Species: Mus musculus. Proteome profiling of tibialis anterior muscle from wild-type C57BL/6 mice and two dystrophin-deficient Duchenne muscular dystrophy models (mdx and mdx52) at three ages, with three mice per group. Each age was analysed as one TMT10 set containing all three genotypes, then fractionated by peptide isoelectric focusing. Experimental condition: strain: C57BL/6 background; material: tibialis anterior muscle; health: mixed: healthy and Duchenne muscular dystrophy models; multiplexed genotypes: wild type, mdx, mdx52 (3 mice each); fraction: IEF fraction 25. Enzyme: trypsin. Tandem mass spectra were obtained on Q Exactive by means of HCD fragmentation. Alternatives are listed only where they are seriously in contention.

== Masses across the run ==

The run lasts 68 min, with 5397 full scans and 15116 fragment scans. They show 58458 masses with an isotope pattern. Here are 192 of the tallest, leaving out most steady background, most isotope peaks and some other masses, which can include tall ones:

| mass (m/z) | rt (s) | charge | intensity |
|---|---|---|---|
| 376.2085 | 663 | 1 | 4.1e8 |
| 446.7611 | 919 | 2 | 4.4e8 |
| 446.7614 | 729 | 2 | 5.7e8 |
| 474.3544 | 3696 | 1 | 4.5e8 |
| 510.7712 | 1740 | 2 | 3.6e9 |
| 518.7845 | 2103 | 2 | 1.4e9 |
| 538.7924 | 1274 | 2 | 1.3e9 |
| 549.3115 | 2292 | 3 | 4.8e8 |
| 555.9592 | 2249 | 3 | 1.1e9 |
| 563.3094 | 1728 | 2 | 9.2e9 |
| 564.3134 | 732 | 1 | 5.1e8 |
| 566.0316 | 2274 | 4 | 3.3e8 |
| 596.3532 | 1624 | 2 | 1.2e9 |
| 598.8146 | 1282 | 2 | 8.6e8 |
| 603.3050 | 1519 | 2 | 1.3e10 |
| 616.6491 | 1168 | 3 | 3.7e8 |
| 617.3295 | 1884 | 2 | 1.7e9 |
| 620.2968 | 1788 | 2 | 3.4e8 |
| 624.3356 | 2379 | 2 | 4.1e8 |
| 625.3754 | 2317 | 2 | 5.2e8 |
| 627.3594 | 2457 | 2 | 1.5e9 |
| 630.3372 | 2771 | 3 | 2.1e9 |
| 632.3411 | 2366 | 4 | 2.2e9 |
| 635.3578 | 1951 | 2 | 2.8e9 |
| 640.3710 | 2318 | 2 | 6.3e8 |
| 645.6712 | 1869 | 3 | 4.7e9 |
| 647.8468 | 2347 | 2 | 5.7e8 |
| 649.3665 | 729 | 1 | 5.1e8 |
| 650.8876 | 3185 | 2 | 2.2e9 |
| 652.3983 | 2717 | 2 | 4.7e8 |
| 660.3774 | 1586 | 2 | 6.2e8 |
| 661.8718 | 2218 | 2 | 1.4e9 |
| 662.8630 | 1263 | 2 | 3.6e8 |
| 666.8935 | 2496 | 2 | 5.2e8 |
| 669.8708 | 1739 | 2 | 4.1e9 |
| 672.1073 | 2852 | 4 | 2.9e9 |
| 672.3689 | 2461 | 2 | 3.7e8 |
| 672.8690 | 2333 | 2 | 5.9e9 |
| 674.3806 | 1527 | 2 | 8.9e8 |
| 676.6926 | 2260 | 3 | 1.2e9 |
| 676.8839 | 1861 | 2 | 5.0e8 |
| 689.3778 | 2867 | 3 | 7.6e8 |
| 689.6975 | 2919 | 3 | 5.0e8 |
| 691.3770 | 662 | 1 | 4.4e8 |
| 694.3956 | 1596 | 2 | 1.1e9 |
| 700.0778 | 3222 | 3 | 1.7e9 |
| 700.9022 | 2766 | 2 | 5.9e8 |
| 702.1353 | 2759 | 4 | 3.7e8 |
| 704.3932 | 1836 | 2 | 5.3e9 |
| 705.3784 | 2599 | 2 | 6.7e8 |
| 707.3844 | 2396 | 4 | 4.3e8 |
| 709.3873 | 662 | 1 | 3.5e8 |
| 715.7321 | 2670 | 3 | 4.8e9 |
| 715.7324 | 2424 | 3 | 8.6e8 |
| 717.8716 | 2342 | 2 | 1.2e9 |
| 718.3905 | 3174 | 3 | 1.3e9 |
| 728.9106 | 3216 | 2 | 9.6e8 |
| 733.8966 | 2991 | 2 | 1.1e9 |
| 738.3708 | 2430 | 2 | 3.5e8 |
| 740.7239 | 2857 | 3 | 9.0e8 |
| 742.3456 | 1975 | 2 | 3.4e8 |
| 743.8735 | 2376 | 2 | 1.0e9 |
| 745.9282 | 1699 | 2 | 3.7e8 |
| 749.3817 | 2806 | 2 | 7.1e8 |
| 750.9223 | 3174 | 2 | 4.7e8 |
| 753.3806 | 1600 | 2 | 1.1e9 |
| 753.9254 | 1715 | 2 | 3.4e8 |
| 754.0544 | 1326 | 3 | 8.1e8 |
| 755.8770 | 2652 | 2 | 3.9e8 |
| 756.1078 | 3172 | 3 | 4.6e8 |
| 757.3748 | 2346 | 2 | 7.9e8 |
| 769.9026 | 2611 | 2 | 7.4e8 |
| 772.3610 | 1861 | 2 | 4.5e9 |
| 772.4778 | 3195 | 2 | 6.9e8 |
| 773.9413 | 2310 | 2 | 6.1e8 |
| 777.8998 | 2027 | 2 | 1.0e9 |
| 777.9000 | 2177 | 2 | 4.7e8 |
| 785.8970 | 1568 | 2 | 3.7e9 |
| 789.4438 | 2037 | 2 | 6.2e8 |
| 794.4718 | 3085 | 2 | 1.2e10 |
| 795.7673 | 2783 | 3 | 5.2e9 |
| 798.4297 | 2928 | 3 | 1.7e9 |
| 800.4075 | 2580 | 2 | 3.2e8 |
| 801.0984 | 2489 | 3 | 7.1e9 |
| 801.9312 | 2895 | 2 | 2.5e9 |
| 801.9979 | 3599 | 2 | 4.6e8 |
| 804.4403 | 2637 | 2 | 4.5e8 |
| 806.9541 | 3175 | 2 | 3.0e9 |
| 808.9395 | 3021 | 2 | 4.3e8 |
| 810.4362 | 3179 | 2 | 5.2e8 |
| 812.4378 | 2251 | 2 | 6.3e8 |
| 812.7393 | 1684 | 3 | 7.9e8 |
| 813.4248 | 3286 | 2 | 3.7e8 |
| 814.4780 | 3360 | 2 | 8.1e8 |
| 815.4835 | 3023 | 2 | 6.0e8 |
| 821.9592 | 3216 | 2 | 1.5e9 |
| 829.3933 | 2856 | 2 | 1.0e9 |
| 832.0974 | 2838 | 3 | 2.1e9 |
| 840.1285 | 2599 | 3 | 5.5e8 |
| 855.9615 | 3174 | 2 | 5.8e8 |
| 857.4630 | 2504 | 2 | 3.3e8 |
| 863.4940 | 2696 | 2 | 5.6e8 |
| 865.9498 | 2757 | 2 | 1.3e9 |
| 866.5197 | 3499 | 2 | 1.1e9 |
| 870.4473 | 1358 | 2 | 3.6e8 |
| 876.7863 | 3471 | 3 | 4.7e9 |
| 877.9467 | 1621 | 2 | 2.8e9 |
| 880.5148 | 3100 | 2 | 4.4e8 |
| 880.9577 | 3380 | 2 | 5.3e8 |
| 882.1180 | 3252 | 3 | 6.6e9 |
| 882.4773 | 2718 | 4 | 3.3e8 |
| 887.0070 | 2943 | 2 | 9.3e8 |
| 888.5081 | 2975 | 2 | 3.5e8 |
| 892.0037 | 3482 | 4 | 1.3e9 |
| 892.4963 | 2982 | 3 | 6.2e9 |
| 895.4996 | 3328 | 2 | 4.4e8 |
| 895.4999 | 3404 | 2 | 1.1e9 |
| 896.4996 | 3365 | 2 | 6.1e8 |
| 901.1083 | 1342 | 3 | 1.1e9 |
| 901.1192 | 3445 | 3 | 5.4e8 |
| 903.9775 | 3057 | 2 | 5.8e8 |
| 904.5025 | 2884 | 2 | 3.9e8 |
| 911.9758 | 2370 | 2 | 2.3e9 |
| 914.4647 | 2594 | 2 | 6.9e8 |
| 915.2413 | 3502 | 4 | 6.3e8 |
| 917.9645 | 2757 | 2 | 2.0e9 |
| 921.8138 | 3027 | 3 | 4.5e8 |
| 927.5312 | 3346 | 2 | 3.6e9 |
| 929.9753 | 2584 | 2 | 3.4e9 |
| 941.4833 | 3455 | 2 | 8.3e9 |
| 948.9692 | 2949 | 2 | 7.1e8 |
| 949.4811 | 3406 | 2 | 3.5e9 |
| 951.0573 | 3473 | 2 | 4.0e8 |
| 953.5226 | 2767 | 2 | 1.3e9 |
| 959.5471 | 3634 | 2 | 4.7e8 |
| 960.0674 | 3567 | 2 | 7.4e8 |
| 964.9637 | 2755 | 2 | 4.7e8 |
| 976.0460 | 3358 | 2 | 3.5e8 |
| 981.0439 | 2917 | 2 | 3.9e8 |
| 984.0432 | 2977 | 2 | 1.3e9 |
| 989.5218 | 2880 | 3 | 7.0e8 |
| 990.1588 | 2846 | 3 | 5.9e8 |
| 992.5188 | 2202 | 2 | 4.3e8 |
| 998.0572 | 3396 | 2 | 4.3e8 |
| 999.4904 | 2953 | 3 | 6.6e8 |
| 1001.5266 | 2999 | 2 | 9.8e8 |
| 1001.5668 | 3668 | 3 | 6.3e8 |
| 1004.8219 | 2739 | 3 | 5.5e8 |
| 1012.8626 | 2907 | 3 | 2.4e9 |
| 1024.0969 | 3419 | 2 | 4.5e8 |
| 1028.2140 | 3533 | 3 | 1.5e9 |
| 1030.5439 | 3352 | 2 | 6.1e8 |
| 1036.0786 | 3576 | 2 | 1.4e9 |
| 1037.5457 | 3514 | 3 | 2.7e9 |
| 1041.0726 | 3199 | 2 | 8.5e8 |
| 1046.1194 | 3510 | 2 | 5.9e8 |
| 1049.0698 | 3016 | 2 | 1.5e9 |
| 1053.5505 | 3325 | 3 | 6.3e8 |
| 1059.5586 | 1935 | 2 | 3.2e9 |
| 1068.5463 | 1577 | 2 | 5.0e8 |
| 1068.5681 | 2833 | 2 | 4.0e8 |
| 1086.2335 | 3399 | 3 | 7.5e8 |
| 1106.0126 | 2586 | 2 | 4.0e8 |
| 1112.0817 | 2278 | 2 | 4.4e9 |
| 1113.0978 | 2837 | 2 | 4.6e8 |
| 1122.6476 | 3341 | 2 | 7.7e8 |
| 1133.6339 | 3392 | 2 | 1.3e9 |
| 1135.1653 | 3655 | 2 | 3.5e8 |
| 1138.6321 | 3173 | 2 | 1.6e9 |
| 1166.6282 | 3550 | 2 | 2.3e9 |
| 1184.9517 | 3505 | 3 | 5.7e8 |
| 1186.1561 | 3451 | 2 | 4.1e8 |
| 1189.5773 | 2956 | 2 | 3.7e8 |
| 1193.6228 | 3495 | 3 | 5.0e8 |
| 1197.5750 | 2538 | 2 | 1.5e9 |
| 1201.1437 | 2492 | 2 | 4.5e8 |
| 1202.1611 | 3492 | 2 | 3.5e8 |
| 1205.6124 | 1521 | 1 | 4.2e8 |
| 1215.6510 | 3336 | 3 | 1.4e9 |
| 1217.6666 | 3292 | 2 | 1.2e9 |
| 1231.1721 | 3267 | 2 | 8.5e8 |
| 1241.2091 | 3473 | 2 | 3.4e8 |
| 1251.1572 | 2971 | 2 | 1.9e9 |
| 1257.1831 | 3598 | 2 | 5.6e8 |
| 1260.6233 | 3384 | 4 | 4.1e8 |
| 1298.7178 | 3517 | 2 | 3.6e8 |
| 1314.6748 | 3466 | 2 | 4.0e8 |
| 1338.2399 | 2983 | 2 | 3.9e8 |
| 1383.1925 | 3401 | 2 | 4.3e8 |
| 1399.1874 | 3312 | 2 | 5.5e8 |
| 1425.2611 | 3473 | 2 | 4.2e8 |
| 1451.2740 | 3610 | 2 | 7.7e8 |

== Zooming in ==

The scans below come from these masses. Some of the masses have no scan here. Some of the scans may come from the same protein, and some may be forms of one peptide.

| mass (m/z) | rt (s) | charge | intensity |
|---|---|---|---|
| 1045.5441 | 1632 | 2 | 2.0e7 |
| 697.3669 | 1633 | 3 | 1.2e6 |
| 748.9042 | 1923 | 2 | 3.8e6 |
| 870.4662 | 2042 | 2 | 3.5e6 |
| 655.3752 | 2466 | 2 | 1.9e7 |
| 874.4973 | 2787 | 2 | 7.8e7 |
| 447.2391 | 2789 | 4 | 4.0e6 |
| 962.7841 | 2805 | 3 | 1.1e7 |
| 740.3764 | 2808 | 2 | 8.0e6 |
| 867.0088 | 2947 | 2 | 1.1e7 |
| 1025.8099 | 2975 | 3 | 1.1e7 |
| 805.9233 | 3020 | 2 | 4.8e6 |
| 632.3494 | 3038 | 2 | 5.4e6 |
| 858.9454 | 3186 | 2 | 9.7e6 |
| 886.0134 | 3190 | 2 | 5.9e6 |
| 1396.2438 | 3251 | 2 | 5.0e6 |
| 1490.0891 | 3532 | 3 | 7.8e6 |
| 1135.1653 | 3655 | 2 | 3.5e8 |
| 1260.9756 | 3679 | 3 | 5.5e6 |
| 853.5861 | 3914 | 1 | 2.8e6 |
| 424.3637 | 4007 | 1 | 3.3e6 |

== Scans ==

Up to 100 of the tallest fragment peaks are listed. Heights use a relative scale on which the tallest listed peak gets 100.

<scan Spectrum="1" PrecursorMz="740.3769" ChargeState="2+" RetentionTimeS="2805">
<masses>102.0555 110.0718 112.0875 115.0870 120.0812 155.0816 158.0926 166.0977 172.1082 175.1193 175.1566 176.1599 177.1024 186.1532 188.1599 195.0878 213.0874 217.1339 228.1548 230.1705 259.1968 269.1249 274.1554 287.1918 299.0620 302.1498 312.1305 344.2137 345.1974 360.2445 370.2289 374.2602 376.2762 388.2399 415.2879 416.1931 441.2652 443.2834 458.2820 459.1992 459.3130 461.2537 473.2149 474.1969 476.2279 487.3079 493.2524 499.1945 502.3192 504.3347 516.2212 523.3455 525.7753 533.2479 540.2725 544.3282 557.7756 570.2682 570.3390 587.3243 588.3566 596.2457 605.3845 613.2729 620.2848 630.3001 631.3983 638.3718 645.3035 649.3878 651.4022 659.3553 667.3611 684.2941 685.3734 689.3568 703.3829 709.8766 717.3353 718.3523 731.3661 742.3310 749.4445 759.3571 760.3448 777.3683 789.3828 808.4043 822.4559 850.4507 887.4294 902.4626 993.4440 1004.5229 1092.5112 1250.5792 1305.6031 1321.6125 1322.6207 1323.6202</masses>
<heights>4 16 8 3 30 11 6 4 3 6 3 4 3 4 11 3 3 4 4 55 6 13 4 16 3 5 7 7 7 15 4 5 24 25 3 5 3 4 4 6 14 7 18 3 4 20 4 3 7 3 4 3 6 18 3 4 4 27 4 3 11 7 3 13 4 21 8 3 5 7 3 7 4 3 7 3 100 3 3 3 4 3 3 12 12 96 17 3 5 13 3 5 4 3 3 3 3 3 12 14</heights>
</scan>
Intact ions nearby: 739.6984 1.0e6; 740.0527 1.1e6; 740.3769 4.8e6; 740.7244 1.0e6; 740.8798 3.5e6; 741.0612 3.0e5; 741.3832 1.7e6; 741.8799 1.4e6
Peak assignments: 175.1193 [y1+]; 476.2279 [y4+]; 533.2479 [y5+]; 630.3001 [y6+]; 777.3683 [y7+]; 993.4440 [y9+]; 1092.5112 [y10+]; 287.1918 [b1+]; 388.2399 [b2+]; 487.3079 [b3+]; 588.3566 [b4+]; 703.3829 [b5+]; 850.4507 [b6+]; 1004.5229 [b8+]; 158.0926 [y1-NH3+]; 312.1305 [y3-NH3+]; 459.1992 [y4-NH3+]; 516.2212 [y5-NH3+]; 613.2729 [y6-NH3+]; 759.3571 [y7-H2O+]; 760.3448 [y7-NH3+]; 370.2289 [b2-H2O+]; 685.3734 [b5-H2O+]; 259.1968 [a1+]; 360.2445 [a2+]; 459.3130 [a3+]; 822.4559 [a6+]; 731.3661 [p-H2O++]; 155.0816 [internal-PG]; 302.1498 [internal-FPG]; 112.0875 [imm R-NH3]; 120.0812 [imm F]; 230.1705 [whole tag]
Match: (tmt)-GTVTDFPGFD(-h2o)GR
Confidence: 85%
Protein: Annexin A5 (Anxa5, P48036)

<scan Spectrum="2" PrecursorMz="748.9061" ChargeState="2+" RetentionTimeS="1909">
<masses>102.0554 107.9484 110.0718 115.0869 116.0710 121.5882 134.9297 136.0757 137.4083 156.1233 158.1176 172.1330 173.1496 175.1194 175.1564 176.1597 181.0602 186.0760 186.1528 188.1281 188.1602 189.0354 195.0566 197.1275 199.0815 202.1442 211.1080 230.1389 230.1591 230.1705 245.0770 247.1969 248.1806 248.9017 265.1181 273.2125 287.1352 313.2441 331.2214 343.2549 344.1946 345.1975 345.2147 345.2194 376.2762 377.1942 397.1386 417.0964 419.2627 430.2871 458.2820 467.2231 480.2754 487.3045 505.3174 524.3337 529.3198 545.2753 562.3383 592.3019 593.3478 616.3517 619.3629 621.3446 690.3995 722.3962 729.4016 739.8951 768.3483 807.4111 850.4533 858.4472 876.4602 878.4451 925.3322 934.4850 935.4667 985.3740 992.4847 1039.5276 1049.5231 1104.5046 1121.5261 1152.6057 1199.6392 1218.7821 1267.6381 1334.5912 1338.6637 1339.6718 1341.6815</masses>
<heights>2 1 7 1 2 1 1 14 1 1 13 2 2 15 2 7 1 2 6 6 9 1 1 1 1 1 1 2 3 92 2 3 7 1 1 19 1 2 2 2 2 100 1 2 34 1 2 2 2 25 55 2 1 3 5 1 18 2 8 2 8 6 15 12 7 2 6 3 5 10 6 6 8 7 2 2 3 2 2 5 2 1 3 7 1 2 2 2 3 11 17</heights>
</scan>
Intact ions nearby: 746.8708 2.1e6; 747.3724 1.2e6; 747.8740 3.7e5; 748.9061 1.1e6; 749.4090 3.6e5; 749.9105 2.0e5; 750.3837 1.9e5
Peak assignments: 376.2762 [y1+]; 505.3174 [y2+]; 562.3383 [y3+]; 619.3629 [y4+]; 690.3995 [y5+]; 876.4602 [y7+]; 1039.5276 [y8+]; 1152.6057 [y9+]; 345.1975 [b1+]; 458.2820 [b2+]; 621.3446 [b3+]; 807.4111 [b5+]; 878.4451 [b6+]; 935.4667 [b7+]; 992.4847 [b8+]; 1121.5261 [b9+]; 487.3045 [y2-H2O+]; 729.4016 [y6-H2O+]; 858.4472 [y7-H2O+]; 430.2871 [a2+]; 593.3478 [a3+]; 850.4533 [a6+]; 739.8951 [p-H2O++]; 102.0554 [imm E]; 136.0757 [imm Y]; 230.1705 [whole tag]
Match: (tmt)-DLYEGAGGEK(tmt)
Confidence: 99%
Protein: a variant or close relative of Cardiomyopathy-associated protein 5 (Cmya5, Q70KF4)

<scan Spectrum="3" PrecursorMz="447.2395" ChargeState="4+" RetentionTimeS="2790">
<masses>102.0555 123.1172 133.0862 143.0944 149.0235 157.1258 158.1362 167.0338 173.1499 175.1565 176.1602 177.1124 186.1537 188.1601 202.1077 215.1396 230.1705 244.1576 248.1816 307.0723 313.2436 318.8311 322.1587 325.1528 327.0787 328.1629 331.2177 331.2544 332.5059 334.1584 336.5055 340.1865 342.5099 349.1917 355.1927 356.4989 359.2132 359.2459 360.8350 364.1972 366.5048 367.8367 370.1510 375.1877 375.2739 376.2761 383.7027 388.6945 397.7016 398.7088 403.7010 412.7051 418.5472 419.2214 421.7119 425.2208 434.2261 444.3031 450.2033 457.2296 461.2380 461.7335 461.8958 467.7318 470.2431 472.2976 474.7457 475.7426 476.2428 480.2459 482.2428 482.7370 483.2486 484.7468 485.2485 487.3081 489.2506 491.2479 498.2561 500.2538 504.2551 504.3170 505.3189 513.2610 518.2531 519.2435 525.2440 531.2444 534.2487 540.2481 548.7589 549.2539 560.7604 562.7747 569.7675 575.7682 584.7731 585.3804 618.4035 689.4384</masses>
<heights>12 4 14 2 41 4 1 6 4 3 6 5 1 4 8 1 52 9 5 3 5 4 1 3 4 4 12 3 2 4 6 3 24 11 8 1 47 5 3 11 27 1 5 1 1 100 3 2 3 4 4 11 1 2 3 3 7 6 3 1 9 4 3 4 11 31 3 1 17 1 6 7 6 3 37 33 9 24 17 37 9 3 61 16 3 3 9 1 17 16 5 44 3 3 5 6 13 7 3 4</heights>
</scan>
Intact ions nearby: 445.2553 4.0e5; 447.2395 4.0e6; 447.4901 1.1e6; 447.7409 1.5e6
Peak assignments: 376.2761 [y1+]; 505.3189 [y2+]; 618.4035 [y3+]; 689.4384 [y4+]; 421.7119 [y5++]; 359.2132 [b1+]; 472.2976 [b2+]; 585.3804 [b3+]; 359.2459 [y1-NH3+]; 487.3081 [y2-H2O+]; 244.1576 [y2-H2O++]; 412.7051 [y5-H2O++]; 548.7589 [y8-H2O++]; 549.2539 [y8-NH3++]; 331.2177 [a1+]; 444.3031 [a2+]; 102.0555 [imm E]; 230.1705 [whole tag]
Match: (tmt)-ELISNASDALEK(tmt) + a calcium ion in place of two protons (+37.947 Da) (site open)
Confidence: 90%
Protein: Heat shock protein 75 kDa, mitochondrial (Trap1, Q9CQN1)

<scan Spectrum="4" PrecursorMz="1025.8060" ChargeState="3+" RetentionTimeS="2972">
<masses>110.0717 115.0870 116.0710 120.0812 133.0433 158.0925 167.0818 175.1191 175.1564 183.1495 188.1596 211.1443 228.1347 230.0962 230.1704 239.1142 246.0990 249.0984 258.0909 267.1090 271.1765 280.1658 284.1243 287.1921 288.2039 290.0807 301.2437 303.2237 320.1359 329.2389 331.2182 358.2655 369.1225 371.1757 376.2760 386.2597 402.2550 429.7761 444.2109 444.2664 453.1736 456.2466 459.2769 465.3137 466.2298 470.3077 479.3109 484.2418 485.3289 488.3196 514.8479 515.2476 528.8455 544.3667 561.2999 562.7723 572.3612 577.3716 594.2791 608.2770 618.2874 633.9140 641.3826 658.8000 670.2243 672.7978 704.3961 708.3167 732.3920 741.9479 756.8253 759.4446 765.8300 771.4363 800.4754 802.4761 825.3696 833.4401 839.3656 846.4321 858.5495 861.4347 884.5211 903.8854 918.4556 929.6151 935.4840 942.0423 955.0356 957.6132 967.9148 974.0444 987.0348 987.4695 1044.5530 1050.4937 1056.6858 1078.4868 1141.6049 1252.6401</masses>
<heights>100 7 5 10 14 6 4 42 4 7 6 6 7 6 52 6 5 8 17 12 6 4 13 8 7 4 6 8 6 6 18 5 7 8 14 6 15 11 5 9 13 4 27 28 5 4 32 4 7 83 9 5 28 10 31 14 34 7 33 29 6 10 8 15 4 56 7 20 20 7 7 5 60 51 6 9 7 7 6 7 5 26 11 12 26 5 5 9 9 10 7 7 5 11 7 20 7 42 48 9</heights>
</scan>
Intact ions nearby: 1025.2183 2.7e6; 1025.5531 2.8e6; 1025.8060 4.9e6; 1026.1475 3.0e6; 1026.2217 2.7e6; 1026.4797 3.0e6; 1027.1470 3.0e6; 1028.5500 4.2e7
Peak assignments: 175.1191 [y1+]; 288.2039 [y2+]; 488.3196 [y4+]; 771.4363 [y7+]; 884.5211 [y8+]; 1044.5530 [y9+]; 1141.6049 [y10+]; 331.2182 [b1+]; 402.2550 [b2+]; 459.2769 [b3+]; 572.3612 [b4+]; 732.3920 [b5+]; 861.4347 [b6+]; 918.4556 [b7+]; 1078.4868 [b8+]; 608.2770 [b9++]; 672.7978 [b10++]; 708.3167 [b11++]; 765.8300 [b12++]; 839.3656 [b13++]; 903.8854 [b14++]; 967.9148 [b15++]; 158.0925 [y1-NH3+]; 271.1765 [y2-NH3+]; 470.3077 [y4-H2O+]; 1252.6401 [y11-NH3+]; 756.8253 [b12-H2O++]; 303.2237 [a1+]; 544.3667 [a4+]; 704.3961 [a5+]; 833.4401 [a6+]; 1050.4937 [a8+]; 183.1495 [internal-LP-CO]; 211.1443 [internal-LP]; 230.0962 [internal-PC(cam)-CO]; 239.1142 [internal-HE-CO]; 249.0984 [internal-HE-H2O]; 258.0909 [internal-PC(cam)]; 267.1090 [internal-HE]; 284.1243 [internal-PAD]; 290.0807 [internal-C(cam)E]; 371.1757 [internal-PC(cam)L]; 453.1736 [internal-HEAD]; 484.2418 [internal-PADSL]; 110.0717 [imm H]; 120.0812 [imm F]; 133.0433 [imm C(cam)]; 230.1704 [whole tag]
Match: (tmt)-TAGLC(cam)EGC(cam)HEADFEQPC(cam)LPADSLLR
Confidence: 90%
Protein: Ubiquitin carboxyl-terminal hydrolase 10 (Usp10, P52479)

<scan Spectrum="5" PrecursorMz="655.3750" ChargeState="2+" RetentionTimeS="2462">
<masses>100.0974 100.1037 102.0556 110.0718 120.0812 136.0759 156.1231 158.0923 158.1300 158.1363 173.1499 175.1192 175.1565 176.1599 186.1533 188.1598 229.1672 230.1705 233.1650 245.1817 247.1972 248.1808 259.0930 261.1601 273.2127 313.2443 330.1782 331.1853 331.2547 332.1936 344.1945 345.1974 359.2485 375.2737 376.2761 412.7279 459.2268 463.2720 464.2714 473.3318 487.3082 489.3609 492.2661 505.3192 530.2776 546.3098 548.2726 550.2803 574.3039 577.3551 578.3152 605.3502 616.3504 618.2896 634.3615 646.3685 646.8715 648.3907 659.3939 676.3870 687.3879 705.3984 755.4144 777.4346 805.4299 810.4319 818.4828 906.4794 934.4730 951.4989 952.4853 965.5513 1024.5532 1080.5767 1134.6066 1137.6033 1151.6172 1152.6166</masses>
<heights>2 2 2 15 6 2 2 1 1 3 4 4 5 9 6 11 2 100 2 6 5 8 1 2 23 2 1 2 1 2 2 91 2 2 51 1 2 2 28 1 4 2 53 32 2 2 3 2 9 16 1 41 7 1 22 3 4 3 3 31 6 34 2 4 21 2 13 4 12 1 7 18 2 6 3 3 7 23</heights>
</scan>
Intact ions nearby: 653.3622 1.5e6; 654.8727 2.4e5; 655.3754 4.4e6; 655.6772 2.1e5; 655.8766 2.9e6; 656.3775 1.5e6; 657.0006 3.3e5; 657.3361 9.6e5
Peak assignments: 376.2761 [y1+]; 505.3192 [y2+]; 634.3615 [y3+]; 705.3984 [y4+]; 818.4828 [y5+]; 965.5513 [y6+]; 345.1974 [b1+]; 492.2661 [b2+]; 605.3502 [b3+]; 676.3870 [b4+]; 805.4299 [b5+]; 934.4730 [b6+]; 359.2485 [y1-NH3+]; 487.3082 [y2-H2O+]; 616.3504 [y3-H2O+]; 687.3879 [y4-H2O+]; 344.1945 [y4-H2O++]; 464.2714 [a2+]; 577.3551 [a3+]; 648.3907 [a4+]; 777.4346 [a5+]; 906.4794 [a6+]; 646.3685 [p-H2O++]; 233.1650 [internal-FL-CO]; 259.0930 [internal-EE]; 261.1601 [internal-FL]; 102.0556 [imm E]; 120.0812 [imm F]; 230.1705 [whole tag]; 646.8715 [p-H2O++ isotope]
Match: (tmt)-DFLAEEK(tmt)
Confidence: 99%
Protein: Retinol dehydrogenase 11 (Rdh11, Q9QYF1)

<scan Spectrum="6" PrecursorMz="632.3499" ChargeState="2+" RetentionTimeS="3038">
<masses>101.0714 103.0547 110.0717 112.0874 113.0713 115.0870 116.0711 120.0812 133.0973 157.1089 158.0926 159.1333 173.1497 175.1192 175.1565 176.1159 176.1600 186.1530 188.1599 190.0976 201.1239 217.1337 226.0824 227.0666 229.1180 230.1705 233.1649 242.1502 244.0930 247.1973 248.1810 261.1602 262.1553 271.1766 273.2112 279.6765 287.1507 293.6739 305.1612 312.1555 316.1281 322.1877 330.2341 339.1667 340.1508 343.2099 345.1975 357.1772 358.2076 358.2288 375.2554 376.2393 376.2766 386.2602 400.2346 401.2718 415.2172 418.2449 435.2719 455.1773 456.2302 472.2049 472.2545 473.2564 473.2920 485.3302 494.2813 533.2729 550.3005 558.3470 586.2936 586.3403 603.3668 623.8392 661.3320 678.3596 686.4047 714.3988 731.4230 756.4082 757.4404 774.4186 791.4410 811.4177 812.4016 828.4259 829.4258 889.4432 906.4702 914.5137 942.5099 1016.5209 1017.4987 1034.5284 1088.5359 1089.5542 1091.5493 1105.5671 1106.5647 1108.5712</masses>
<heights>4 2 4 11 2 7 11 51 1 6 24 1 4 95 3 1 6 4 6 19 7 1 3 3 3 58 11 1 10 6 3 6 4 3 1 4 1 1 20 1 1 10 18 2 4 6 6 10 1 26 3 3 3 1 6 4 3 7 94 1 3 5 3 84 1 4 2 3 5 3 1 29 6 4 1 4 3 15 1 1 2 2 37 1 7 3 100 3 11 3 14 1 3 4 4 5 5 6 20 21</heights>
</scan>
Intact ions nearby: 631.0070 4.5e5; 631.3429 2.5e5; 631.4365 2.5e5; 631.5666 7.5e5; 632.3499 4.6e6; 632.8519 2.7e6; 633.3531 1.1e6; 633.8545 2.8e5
Peak assignments: 175.1192 [y1+]; 322.1877 [y2+]; 435.2719 [y3+]; 550.3005 [y4+]; 678.3596 [y5+]; 791.4410 [y6+]; 906.4702 [y7+]; 358.2288 [b1+]; 473.2564 [b2+]; 586.3403 [b3+]; 714.3988 [b4+]; 829.4258 [b5+]; 942.5099 [b6+]; 157.1089 [y1-H2O+]; 158.0926 [y1-NH3+]; 305.1612 [y2-NH3+]; 418.2449 [y3-NH3+]; 533.2729 [y4-NH3+]; 661.3320 [y5-NH3+]; 774.4186 [y6-NH3+]; 889.4432 [y7-NH3+]; 456.2302 [b2-NH3+]; 811.4177 [b5-H2O+]; 812.4016 [b5-NH3+]; 330.2341 [a1+]; 558.3470 [a3+]; 686.4047 [a4+]; 914.5137 [a6+]; 623.8392 [p-NH3++]; 201.1239 [internal-DL-CO]; 229.1180 [internal-DL]; 233.1649 [internal-LF-CO]; 242.1502 [internal-LQ]; 244.0930 [internal-QD]; 261.1602 [internal-LF]; 357.1772 [internal-DLQ]; 472.2049 [internal-DLQD]; 101.0714 [imm Q]; 112.0874 [imm R-NH3]; 120.0812 [imm F]; 230.1705 [whole tag]
Match: (tmt)-QDLQDLFR
Confidence: 99%
Protein: Carnitine O-palmitoyltransferase 1, muscle isoform (Cpt1b, Q924X2)

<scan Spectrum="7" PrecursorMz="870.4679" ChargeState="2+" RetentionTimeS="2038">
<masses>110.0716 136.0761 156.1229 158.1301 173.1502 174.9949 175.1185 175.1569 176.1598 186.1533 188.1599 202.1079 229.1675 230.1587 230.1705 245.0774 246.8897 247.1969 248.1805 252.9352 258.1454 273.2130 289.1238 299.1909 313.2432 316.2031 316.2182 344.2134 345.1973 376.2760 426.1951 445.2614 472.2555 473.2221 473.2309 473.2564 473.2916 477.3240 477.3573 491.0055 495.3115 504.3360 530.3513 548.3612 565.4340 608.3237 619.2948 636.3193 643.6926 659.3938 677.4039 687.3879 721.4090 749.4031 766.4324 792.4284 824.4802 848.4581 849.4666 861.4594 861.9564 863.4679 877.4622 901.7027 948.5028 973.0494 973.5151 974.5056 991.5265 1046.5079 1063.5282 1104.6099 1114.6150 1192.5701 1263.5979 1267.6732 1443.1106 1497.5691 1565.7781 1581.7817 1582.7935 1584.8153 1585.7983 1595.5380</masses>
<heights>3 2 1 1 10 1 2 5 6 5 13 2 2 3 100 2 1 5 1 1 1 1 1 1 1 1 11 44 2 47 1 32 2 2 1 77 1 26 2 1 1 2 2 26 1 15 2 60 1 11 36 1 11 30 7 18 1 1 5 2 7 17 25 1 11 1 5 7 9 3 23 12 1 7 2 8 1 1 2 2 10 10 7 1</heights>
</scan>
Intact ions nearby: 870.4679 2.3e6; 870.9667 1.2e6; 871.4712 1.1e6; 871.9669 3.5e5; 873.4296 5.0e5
Peak assignments: 376.2760 [y1+]; 477.3240 [y2+]; 548.3612 [y3+]; 677.4039 [y4+]; 792.4284 [y5+]; 863.4679 [y6+]; 991.5265 [y7+]; 1104.6099 [y8+]; 1267.6732 [y9+]; 344.2134 [b1+]; 473.2564 [b2+]; 636.3193 [b3+]; 749.4031 [b4+]; 877.4622 [b5+]; 948.5028 [b6+]; 1063.5282 [b7+]; 1192.5701 [b8+]; 1263.5979 [b9+]; 530.3513 [y3-H2O+]; 659.3938 [y4-H2O+]; 973.5151 [y7-H2O+]; 974.5056 [y7-NH3+]; 619.2948 [b3-NH3+]; 1046.5079 [b7-NH3+]; 316.2182 [a1+]; 445.2614 [a2+]; 608.3237 [a3+]; 721.4090 [a4+]; 849.4666 [a5+]; 861.4594 [p-H2O++]; 861.9564 [p-NH3++]; 245.0774 [internal-DE]; 136.0761 [imm Y]; 230.1705 [whole tag]
Match: (tmt)-NEYLQADEATK(tmt)
Confidence: 99%
Protein: E3 ubiquitin-protein ligase RNF14 (Rnf14, Q9JI90)

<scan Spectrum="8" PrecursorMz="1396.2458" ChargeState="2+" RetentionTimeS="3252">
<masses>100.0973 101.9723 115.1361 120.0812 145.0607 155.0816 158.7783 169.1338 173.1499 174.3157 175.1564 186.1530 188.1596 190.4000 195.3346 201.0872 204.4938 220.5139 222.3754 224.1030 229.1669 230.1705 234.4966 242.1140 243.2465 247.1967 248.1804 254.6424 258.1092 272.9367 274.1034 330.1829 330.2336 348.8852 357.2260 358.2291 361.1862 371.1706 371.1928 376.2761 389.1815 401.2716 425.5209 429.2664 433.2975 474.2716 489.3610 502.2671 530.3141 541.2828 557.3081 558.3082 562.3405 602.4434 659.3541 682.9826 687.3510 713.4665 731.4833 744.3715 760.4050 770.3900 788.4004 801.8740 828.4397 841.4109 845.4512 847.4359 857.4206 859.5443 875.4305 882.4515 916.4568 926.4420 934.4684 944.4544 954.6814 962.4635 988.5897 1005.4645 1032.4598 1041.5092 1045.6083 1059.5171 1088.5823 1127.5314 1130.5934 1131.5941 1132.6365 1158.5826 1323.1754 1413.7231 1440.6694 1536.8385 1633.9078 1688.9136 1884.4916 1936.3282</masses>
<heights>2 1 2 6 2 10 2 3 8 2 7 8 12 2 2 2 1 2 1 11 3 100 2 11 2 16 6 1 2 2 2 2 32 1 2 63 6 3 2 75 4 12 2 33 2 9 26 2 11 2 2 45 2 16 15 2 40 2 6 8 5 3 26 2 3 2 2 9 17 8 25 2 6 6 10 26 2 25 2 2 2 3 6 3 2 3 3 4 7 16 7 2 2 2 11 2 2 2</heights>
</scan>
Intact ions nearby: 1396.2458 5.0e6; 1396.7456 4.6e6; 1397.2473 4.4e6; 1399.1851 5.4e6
Peak assignments: 376.2761 [y1+]; 489.3610 [y2+]; 602.4434 [y3+]; 731.4833 [y4+]; 859.5443 [y5+]; 988.5897 [y6+]; 1045.6083 [y7+]; 1132.6365 [y8+]; 1536.8385 [y12+]; 1633.9078 [y13+]; 358.2291 [b1+]; 429.2664 [b2+]; 558.3082 [b3+]; 687.3510 [b4+]; 788.4004 [b5+]; 875.4305 [b6+]; 962.4635 [b7+]; 1059.5171 [b8+]; 1158.5826 [b9+]; 541.2828 [b3-NH3+]; 770.3900 [b5-H2O+]; 857.4206 [b6-H2O+]; 944.4544 [b7-H2O+]; 1041.5092 [b8-H2O+]; 330.2336 [a1+]; 401.2716 [a2+]; 530.3141 [a3+]; 659.3541 [a4+]; 760.4050 [a5+]; 847.4359 [a6+]; 934.4684 [a7+]; 1130.5934 [a9+]; 145.0607 [internal-GS]; 155.0816 [internal-PG]; 201.0872 [internal-AE]; 224.1030 [internal-PGS-H2O]; 242.1140 [internal-PGS]; 258.1092 [internal-EQ]; 274.1034 [internal-SGE]; 371.1928 [internal-QEL]; 389.1815 [internal-PGSF]; 502.2671 [internal-PGSFL]; 120.0812 [imm F]; 230.1705 [whole tag]; 1131.5941 [a9+ isotope]
Match: (tmt)-QAEETSSPVPGSFLSGEQELIK(tmt)
Confidence: 99%
Protein: Cardiomyopathy-associated protein 5 (Cmya5, Q70KF4)

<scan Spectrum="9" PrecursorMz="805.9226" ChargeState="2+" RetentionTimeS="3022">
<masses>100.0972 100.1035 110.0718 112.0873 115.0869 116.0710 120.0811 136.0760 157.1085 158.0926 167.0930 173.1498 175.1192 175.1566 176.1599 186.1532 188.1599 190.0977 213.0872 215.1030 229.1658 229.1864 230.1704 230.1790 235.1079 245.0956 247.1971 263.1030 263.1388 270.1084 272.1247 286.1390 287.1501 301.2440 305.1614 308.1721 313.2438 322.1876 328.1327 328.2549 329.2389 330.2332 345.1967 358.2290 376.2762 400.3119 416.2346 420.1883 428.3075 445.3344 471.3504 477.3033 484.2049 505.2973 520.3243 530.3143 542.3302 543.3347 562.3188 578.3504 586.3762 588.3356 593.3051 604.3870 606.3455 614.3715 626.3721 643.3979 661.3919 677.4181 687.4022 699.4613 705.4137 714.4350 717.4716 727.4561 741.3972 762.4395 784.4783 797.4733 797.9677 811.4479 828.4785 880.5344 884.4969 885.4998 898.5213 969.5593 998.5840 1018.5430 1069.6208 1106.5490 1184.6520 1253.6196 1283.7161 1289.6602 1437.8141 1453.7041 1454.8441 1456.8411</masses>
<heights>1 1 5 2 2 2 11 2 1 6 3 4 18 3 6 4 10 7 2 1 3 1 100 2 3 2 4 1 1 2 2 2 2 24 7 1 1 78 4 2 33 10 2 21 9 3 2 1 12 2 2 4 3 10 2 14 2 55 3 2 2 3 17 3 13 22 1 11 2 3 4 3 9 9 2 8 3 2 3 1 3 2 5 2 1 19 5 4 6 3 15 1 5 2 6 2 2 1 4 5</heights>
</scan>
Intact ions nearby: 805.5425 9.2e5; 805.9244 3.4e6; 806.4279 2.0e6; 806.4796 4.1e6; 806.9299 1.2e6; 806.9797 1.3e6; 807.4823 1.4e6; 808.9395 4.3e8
Peak assignments: 175.1192 [y1+]; 322.1876 [y2+]; 593.3051 [y5+]; 1106.5490 [y10+]; 1253.6196 [y11+]; 358.2290 [b1+]; 505.2973 [b2+]; 606.3455 [b3+]; 705.4137 [b4+]; 1018.5430 [b7+]; 1289.6602 [b10+]; 157.1085 [y1-H2O+]; 158.0926 [y1-NH3+]; 305.1614 [y2-NH3+]; 420.1883 [y3-NH3+]; 588.3356 [b3-H2O+]; 687.4022 [b4-H2O+]; 885.4998 [b6-H2O+]; 330.2332 [a1+]; 477.3033 [a2+]; 578.3504 [a3+]; 677.4181 [a4+]; 270.1084 [internal-PDG]; 272.1247 [internal-DGV]; 484.2049 [internal-PDGVD]; 112.0873 [imm R-NH3]; 120.0811 [imm F]; 230.1704 [whole tag]
Match: (tmt)-QFTVTPDGVDFR
Confidence: 99%
Protein: Carnitine O-palmitoyltransferase 1, muscle isoform (Cpt1b, Q924X2)

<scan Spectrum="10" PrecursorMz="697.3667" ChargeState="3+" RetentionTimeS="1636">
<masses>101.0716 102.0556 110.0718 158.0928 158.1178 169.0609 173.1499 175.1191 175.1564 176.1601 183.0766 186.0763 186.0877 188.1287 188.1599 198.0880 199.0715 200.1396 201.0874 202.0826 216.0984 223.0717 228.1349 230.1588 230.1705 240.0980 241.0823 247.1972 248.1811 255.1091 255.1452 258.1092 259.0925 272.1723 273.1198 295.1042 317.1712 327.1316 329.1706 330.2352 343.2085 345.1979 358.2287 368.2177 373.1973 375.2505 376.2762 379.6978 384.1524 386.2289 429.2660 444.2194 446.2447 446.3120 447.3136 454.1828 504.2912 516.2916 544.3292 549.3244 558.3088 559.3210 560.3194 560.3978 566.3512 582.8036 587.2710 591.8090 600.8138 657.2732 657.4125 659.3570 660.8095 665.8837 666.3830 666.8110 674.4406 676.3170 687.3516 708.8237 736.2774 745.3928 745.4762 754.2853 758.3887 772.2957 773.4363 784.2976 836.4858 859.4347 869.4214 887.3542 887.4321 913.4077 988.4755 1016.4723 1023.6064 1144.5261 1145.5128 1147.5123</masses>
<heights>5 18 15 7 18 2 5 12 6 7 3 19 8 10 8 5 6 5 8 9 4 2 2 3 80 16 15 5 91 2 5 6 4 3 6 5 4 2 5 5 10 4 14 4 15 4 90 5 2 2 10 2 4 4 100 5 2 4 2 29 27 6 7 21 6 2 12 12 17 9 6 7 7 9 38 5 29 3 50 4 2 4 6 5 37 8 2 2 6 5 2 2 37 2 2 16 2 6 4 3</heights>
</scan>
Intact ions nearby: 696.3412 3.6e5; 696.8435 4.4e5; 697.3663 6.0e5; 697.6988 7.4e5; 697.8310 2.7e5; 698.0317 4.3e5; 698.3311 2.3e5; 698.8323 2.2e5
Peak assignments: 376.2762 [y1+]; 447.3136 [y2+]; 560.3978 [y3+]; 674.4406 [y4+]; 745.4762 [y5+]; 358.2287 [b1+]; 429.2660 [b2+]; 558.3088 [b3+]; 687.3516 [b4+]; 758.3887 [b5+]; 887.4321 [b6+]; 1016.4723 [b7+]; 1144.5261 [b8+]; 657.4125 [y4-NH3+]; 869.4214 [b6-H2O+]; 330.2352 [a1+]; 659.3570 [a4+]; 859.4347 [a6+]; 988.4755 [a7+]; 255.1091 [internal-SNA-H2O]; 273.1198 [internal-SNA]; 101.0716 [imm Q]; 102.0556 [imm E]; 230.1705 [whole tag]
Match: (tmt)-QAEEAEEQSNANLAK(tmt)
Confidence: 99%
Protein: Myosin-8 (Myh8, P13542)

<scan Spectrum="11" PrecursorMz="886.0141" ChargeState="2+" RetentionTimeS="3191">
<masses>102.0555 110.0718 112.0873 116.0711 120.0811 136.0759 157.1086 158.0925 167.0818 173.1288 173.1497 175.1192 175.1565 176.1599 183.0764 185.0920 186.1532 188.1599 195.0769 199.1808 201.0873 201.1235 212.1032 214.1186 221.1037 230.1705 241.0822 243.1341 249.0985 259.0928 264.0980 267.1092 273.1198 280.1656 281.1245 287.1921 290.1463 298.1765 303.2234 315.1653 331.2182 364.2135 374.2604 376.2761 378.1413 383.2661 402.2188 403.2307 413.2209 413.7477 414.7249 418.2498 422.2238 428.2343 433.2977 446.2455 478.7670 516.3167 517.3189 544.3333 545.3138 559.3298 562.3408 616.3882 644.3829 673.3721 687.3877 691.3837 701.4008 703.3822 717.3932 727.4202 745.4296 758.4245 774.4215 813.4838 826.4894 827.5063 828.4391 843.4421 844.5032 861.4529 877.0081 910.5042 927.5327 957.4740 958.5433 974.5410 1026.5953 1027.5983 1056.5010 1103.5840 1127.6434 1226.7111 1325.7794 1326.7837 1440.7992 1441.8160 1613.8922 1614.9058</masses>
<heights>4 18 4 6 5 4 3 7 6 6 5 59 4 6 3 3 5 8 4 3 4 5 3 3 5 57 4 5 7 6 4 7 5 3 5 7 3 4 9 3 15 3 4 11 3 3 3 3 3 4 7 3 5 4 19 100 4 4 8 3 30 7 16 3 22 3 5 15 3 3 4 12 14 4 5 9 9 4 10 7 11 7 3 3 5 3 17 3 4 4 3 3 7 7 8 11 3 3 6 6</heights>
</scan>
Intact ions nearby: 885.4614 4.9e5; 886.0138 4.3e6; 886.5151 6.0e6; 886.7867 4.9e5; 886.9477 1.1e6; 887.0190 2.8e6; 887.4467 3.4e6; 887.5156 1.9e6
Peak assignments: 175.1192 [y1+]; 290.1463 [y2+]; 403.2307 [y3+]; 516.3167 [y4+]; 813.4838 [y7+]; 927.5327 [y8+]; 1026.5953 [y9+]; 1127.6434 [y10+]; 1226.7111 [y11+]; 1325.7794 [y12+]; 1440.7992 [y13+]; 331.2182 [b1+]; 446.2455 [b2+]; 545.3138 [b3+]; 644.3829 [b4+]; 745.4296 [b5+]; 844.5032 [b6+]; 958.5433 [b7+]; 157.1086 [y1-H2O+]; 158.0925 [y1-NH3+]; 273.1198 [y2-NH3+]; 910.5042 [y8-NH3+]; 428.2343 [b2-H2O+]; 727.4202 [b5-H2O+]; 826.4894 [b6-H2O+]; 303.2234 [a1+]; 418.2498 [a2+]; 517.3189 [a3+]; 616.3882 [a4+]; 877.0081 [p-H2O++]; 167.0818 [internal-PS-H2O]; 173.1288 [internal-VT-CO]; 185.0920 [internal-PS]; 201.1235 [internal-VT]; 212.1032 [internal-NP]; 214.1186 [internal-VN]; 280.1656 [internal-PSI-H2O]; 298.1765 [internal-PSI]; 315.1653 [internal-TVN]; 112.0873 [imm R-NH3]; 230.1705 [whole tag]; 1027.5983 [y9+ isotope]; 1326.7837 [y12+ isotope]
Match: (tmt)-TDVVTVNPSIIIDR
Confidence: 99%
Protein: Alpha-2,8-sialyltransferase 8E (St8sia5, P70126)

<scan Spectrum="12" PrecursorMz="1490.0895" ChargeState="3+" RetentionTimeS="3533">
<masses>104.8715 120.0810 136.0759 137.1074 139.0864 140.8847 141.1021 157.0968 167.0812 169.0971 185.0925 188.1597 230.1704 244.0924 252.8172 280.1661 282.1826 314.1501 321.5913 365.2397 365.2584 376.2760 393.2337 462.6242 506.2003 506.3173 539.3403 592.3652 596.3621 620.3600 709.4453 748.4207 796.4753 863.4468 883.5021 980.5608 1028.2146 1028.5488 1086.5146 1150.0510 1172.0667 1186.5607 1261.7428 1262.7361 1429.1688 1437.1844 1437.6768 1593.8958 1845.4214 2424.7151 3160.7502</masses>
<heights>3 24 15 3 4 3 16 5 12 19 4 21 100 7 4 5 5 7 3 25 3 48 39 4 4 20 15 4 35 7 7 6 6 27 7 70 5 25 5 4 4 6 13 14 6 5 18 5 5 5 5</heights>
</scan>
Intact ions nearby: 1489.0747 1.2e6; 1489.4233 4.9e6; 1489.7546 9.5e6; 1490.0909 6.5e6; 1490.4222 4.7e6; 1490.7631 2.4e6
Peak assignments: 376.2760 [y1+]; 539.3403 [y2+]; 596.3621 [y3+]; 709.4453 [y4+]; 796.4753 [y5+]; 883.5021 [y6+]; 980.5608 [y7+]; 1261.7428 [y10+]; 393.2337 [b1+]; 506.3173 [b2+]; 620.3600 [b3+]; 748.4207 [b4+]; 863.4468 [b5+]; 1150.0510 [b17++]; 1437.1844 [b22++]; 365.2397 [a1+]; 592.3652 [a3+]; 141.1021 [internal-PA-CO]; 157.0968 [internal-PS-CO]; 167.0812 [internal-PS-H2O]; 169.0971 [internal-PA]; 185.0925 [internal-PS]; 244.0924 [internal-QD]; 282.1826 [internal-PAL]; 120.0810 [imm F]; 136.0759 [imm Y]; 230.1704 [whole tag]; 1262.7361 [y10+ isotope]; 1437.6768 [b22++ isotope]
Match: (tmt)-YLNQDYETLRNEC(cam)LEAGALFQDPSFPALPSSLGYK(tmt) picked at isotope +3
Confidence: 70%
Other candidates: (tmt)-YLNQDYETLRN(deam)EC(cam)LEAGALFQDPSFPALPSSLGYK(tmt) picked at isotope +2 15%
Either deamidation, or the instrument picked a heavier isotope.
Protein: Calpain-2 catalytic subunit (Capn2, O08529)

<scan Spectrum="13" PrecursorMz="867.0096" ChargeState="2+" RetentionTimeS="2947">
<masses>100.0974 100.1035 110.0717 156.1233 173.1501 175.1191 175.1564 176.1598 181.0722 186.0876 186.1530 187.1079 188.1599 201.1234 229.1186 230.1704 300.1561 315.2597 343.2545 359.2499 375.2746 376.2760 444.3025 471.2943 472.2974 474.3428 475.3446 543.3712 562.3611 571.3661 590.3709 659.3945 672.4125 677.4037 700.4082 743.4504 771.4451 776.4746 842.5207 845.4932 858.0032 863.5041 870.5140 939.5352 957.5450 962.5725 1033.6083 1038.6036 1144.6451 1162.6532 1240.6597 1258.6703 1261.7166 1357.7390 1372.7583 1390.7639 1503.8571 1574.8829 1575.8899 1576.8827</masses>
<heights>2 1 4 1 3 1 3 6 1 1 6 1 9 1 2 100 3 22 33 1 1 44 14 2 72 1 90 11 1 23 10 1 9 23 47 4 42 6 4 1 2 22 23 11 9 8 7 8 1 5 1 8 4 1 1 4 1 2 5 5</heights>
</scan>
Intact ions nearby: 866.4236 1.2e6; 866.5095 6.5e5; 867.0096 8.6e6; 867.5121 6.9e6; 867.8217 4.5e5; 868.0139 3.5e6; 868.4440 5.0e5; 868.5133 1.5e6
Peak assignments: 376.2760 [y1+]; 475.3446 [y2+]; 590.3709 [y3+]; 677.4037 [y4+]; 776.4746 [y5+]; 863.5041 [y6+]; 962.5725 [y7+]; 1033.6083 [y8+]; 1162.6532 [y9+]; 1261.7166 [y10+]; 1390.7639 [y11+]; 343.2545 [b1+]; 472.2974 [b2+]; 571.3661 [b3+]; 700.4082 [b4+]; 771.4451 [b5+]; 870.5140 [b6+]; 957.5450 [b7+]; 1258.6703 [b10+]; 1357.7390 [b11+]; 359.2499 [y1-NH3+]; 659.3945 [y4-H2O+]; 845.4932 [y6-H2O+]; 1144.6451 [y9-H2O+]; 1372.7583 [y11-H2O+]; 939.5352 [b7-H2O+]; 1038.6036 [b8-H2O+]; 1240.6597 [b10-H2O+]; 315.2597 [a1+]; 444.3025 [a2+]; 543.3712 [a3+]; 672.4125 [a4+]; 743.4504 [a5+]; 842.5207 [a6+]; 858.0032 [p-H2O++]; 187.1079 [internal-VS]; 201.1234 [internal-EV-CO]; 229.1186 [internal-EV]; 300.1561 [internal-VEA]; 230.1704 [whole tag]
Match: (tmt)-LEVEAVSVSDVK(tmt)
Confidence: 99%
Protein: Cardiomyopathy-associated protein 5 (Cmya5, Q70KF4)

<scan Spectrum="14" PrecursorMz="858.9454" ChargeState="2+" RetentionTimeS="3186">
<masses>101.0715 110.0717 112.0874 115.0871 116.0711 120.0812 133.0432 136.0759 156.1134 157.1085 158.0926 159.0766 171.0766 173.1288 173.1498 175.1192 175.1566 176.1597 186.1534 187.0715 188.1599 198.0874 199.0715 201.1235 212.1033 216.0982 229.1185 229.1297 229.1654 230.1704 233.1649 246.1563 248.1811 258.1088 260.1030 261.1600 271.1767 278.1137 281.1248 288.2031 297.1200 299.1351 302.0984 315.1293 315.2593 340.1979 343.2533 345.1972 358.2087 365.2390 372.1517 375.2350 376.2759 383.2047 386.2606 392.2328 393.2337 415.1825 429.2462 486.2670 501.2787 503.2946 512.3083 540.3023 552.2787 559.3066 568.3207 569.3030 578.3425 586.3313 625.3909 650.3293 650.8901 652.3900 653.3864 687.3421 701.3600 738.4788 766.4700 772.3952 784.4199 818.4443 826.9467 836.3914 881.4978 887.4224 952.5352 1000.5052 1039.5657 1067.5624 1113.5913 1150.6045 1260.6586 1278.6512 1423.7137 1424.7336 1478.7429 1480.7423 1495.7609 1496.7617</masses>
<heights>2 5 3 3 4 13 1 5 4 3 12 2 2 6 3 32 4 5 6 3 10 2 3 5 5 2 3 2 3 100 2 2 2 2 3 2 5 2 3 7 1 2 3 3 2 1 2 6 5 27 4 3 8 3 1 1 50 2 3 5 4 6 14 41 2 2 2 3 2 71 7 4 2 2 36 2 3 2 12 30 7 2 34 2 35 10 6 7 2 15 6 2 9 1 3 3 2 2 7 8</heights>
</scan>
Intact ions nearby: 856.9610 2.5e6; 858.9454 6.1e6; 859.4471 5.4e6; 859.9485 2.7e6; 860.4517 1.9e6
Peak assignments: 175.1192 [y1+]; 288.2031 [y2+]; 375.2350 [y3+]; 503.2946 [y4+]; 650.3293 [y5+]; 836.3914 [y7+]; 393.2337 [b1+]; 540.3023 [b2+]; 653.3864 [b3+]; 766.4700 [b4+]; 881.4978 [b5+]; 952.5352 [b6+]; 1067.5624 [b7+]; 157.1085 [y1-H2O+]; 158.0926 [y1-NH3+]; 271.1767 [y2-NH3+]; 358.2087 [y3-NH3+]; 486.2670 [y4-NH3+]; 586.3313 [y5-CH4SO+]; 701.3600 [y6-CH4SO+]; 772.3952 [y7-CH4SO+]; 887.4224 [y8-CH4SO+]; 1000.5052 [y9-CH4SO+]; 1113.5913 [y10-CH4SO+]; 1260.6586 [y11-CH4SO+]; 1150.6045 [b8-CH4SO+]; 1278.6512 [b9-CH4SO+]; 365.2390 [a1+]; 512.3083 [a2+]; 625.3909 [a3+]; 738.4788 [a4+]; 1039.5657 [a7+]; 826.9467 [p-CH4SO++]; 159.0766 [internal-DA-CO]; 173.1288 [internal-SL-CO]; 187.0715 [internal-DA]; 198.0874 [internal-QS-H2O]; 201.1235 [internal-SL]; 216.0982 [internal-QS]; 229.1185 [internal-LD]; 233.1649 [internal-FL-CO]; 261.1600 [internal-FL]; 302.0984 [internal-DAD]; 415.1825 [internal-LDAD]; 101.0715 [imm Q]; 112.0874 [imm R-NH3]; 120.0812 [imm F]; 136.0759 [imm Y]; 230.1704 [whole tag]
Match: (tmt)-YFLLDADM(ox)QSLR
Confidence: 99%
Protein: Inactive phospholipase C-like protein 2 (Plcl2, Q8K394)

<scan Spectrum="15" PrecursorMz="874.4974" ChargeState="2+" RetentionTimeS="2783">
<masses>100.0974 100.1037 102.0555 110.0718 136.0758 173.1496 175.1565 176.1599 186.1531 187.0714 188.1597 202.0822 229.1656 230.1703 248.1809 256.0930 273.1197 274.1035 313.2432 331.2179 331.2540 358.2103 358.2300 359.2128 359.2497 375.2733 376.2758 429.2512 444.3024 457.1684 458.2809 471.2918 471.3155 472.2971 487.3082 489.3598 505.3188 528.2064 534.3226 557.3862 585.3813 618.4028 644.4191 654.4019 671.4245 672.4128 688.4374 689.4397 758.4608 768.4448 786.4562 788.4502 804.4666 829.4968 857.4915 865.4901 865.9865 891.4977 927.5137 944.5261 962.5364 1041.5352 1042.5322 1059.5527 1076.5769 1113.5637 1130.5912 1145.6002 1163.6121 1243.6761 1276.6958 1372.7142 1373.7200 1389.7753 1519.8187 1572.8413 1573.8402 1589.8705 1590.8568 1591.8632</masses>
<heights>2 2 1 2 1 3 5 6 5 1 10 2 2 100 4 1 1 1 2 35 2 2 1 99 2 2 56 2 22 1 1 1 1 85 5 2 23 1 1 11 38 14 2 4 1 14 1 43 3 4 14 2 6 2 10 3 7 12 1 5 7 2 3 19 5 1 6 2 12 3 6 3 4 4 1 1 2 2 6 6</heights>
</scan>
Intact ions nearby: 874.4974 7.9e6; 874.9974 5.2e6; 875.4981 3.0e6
Against scan 3, the neutral mass is about 37.95 Da lighter. Shared peaks include that scan's b1+, b2+, b3+, y1+, y2+, y3+ and y4+.
Peak assignments: 376.2758 [y1+]; 505.3188 [y2+]; 618.4028 [y3+]; 689.4397 [y4+]; 804.4666 [y5+]; 891.4977 [y6+]; 962.5364 [y7+]; 1076.5769 [y8+]; 1163.6121 [y9+]; 1276.6958 [y10+]; 1389.7753 [y11+]; 359.2128 [b1+]; 472.2971 [b2+]; 585.3813 [b3+]; 672.4128 [b4+]; 786.4562 [b5+]; 857.4915 [b6+]; 944.5261 [b7+]; 1059.5527 [b8+]; 1130.5912 [b9+]; 1243.6761 [b10+]; 1372.7142 [b11+]; 359.2497 [y1-NH3+]; 487.3082 [y2-H2O+]; 671.4245 [y4-H2O+]; 1145.6002 [y9-H2O+]; 654.4019 [b4-H2O+]; 768.4448 [b5-H2O+]; 1041.5352 [b8-H2O+]; 1042.5322 [b8-NH3+]; 1113.5637 [b9-NH3+]; 331.2179 [a1+]; 444.3024 [a2+]; 557.3862 [a3+]; 644.4191 [a4+]; 758.4608 [a5+]; 829.4968 [a6+]; 865.4901 [p-H2O++]; 865.9865 [p-NH3++]; 187.0714 [internal-DA]; 202.0822 [internal-SN]; 256.0930 [internal-ASD-H2O]; 273.1197 [internal-SNA]; 274.1035 [internal-ASD]; 102.0555 [imm E]; 230.1703 [whole tag]; 1373.7200 [b11+ isotope]
Match: (tmt)-ELISNASDALEK(tmt)
Confidence: 99%
Protein: Heat shock protein 75 kDa, mitochondrial (Trap1, Q9CQN1)

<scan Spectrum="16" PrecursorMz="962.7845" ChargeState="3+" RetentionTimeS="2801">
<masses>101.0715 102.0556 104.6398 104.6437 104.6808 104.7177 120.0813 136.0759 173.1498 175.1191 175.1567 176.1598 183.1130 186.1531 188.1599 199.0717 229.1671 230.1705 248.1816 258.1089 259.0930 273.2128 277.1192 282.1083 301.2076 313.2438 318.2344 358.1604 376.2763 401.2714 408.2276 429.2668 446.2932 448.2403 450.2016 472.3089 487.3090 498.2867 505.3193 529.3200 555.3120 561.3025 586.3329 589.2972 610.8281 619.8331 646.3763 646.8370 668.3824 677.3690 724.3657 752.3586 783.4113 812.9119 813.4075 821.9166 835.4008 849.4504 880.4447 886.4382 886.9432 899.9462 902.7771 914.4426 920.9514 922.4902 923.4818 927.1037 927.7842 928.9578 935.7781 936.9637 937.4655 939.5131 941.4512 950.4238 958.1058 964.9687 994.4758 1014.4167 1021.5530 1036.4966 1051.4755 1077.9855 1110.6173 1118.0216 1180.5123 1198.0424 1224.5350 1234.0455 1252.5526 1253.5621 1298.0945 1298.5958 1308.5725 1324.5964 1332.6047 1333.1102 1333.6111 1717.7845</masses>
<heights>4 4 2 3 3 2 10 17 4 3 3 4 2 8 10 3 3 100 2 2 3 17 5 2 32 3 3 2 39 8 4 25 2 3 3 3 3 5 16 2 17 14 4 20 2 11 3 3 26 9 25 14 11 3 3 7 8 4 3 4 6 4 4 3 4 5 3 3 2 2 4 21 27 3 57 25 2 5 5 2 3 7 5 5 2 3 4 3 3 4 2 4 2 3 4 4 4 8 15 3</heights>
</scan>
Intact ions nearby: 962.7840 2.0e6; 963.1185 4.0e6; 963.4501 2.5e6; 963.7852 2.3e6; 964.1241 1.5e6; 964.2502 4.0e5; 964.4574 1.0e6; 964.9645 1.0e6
Peak assignments: 376.2763 [y1+]; 505.3193 [y2+]; 668.3824 [y3+]; 783.4113 [y4+]; 939.5131 [y5+]; 555.3120 [y7++]; 619.8331 [y8++]; 821.9166 [y11++]; 886.4382 [y12++]; 936.9637 [y13++]; 994.4758 [y14++]; 301.2076 [b1+]; 429.2668 [b2+]; 589.2972 [b3+]; 752.3586 [b4+]; 1014.4167 [b6+]; 487.3090 [y2-H2O+]; 922.4902 [y5-NH3+]; 1021.5530 [y6-NH3+]; 610.8281 [y8-H2O++]; 812.9119 [y11-H2O++]; 813.4075 [y11-NH3++]; 835.4008 [b5-CH4SO+]; 950.4238 [b6-CH4SO+]; 1051.4755 [b7-CH4SO+]; 1180.5123 [b8-CH4SO+]; 1308.5725 [b9-CH4SO+]; 273.2128 [a1+]; 401.2714 [a2+]; 561.3025 [a3+]; 724.3657 [a4+]; 941.4512 [p-CH4SO+++]; 258.1089 [internal-EQ]; 259.0930 [internal-EE]; 277.1192 [internal-FE]; 101.0715 [imm Q]; 102.0556 [imm E]; 120.0813 [imm F]; 136.0759 [imm Y]; 230.1705 [whole tag]; 886.9432 [y12++ isotope]; 937.4655 [y13++ isotope]
Match: (tmt)-AQC(cam)YM(ox)DTEQFEEAVRDYEK(tmt)
Confidence: 99%
Protein: DnaJ homolog subfamily C member 7 (Dnajc7, Q9QYI3)

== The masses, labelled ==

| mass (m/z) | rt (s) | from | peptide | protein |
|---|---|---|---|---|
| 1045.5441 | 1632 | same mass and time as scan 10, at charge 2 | (tmt)-QAEEAEEQSNANLAK(tmt) | Myh8 |
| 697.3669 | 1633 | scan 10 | (tmt)-QAEEAEEQSNANLAK(tmt) | Myh8 |
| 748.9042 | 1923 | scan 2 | (tmt)-DLYEGAGGEK(tmt) | a variant or close relative of Cmya5 |
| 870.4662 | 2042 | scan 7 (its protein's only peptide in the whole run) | (tmt)-NEYLQADEATK(tmt) | Rnf14 (rests on one peptide) |
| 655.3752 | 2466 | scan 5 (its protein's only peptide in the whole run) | (tmt)-DFLAEEK(tmt) | Rdh11 (rests on one peptide) |
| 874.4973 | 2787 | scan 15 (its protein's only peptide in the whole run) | (tmt)-ELISNASDALEK(tmt) | Trap1 (rests on one peptide) |
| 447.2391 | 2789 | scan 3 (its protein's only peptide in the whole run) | (tmt)-ELISNASDALEK(tmt) + a calcium ion in place of two protons (+37.947 Da) (site open) | Trap1 (rests on one peptide) |
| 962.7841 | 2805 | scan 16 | (tmt)-AQC(cam)YM(ox)DTEQFEEAVRDYEK(tmt) | Dnajc7 |
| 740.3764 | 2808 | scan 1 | (tmt)-GTVTDFPGFD(-h2o)GR | Anxa5 |
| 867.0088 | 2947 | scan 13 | (tmt)-LEVEAVSVSDVK(tmt) | Cmya5 |
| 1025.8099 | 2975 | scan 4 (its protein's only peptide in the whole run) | (tmt)-TAGLC(cam)EGC(cam)HEADFEQPC(cam)LPADSLLR | Usp10 (rests on one peptide) |
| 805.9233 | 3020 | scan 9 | (tmt)-QFTVTPDGVDFR | Cpt1b |
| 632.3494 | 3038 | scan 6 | (tmt)-QDLQDLFR | Cpt1b |
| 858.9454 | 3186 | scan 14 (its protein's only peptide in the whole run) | (tmt)-YFLLDADM(ox)QSLR | Plcl2 (rests on one peptide) |
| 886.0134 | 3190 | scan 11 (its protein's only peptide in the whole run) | (tmt)-TDVVTVNPSIIIDR | St8sia5 (rests on one peptide) |
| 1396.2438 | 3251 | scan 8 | (tmt)-QAEETSSPVPGSFLSGEQELIK(tmt) | Cmya5 |
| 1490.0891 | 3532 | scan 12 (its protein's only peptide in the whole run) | (tmt)-YLNQDYETLRNEC(cam)LEAGALFQDPSFPALPSSLGYK(tmt) picked at isotope +3 (uncertain) | Capn2 (rests on one peptide) |
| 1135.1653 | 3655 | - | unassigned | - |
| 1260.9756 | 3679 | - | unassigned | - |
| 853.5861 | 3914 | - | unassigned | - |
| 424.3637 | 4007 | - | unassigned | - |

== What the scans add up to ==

- Scans 2, 8 and 13: 3 peptides of Cardiomyopathy-associated protein 5 (Cmya5, Q70KF4) or of its close relatives.
- Scans 6 and 9: 2 peptides of Carnitine O-palmitoyltransferase 1, muscle isoform (Cpt1b, Q924X2). These scans cover residues 11-22 and 627-634 of its 772 residues.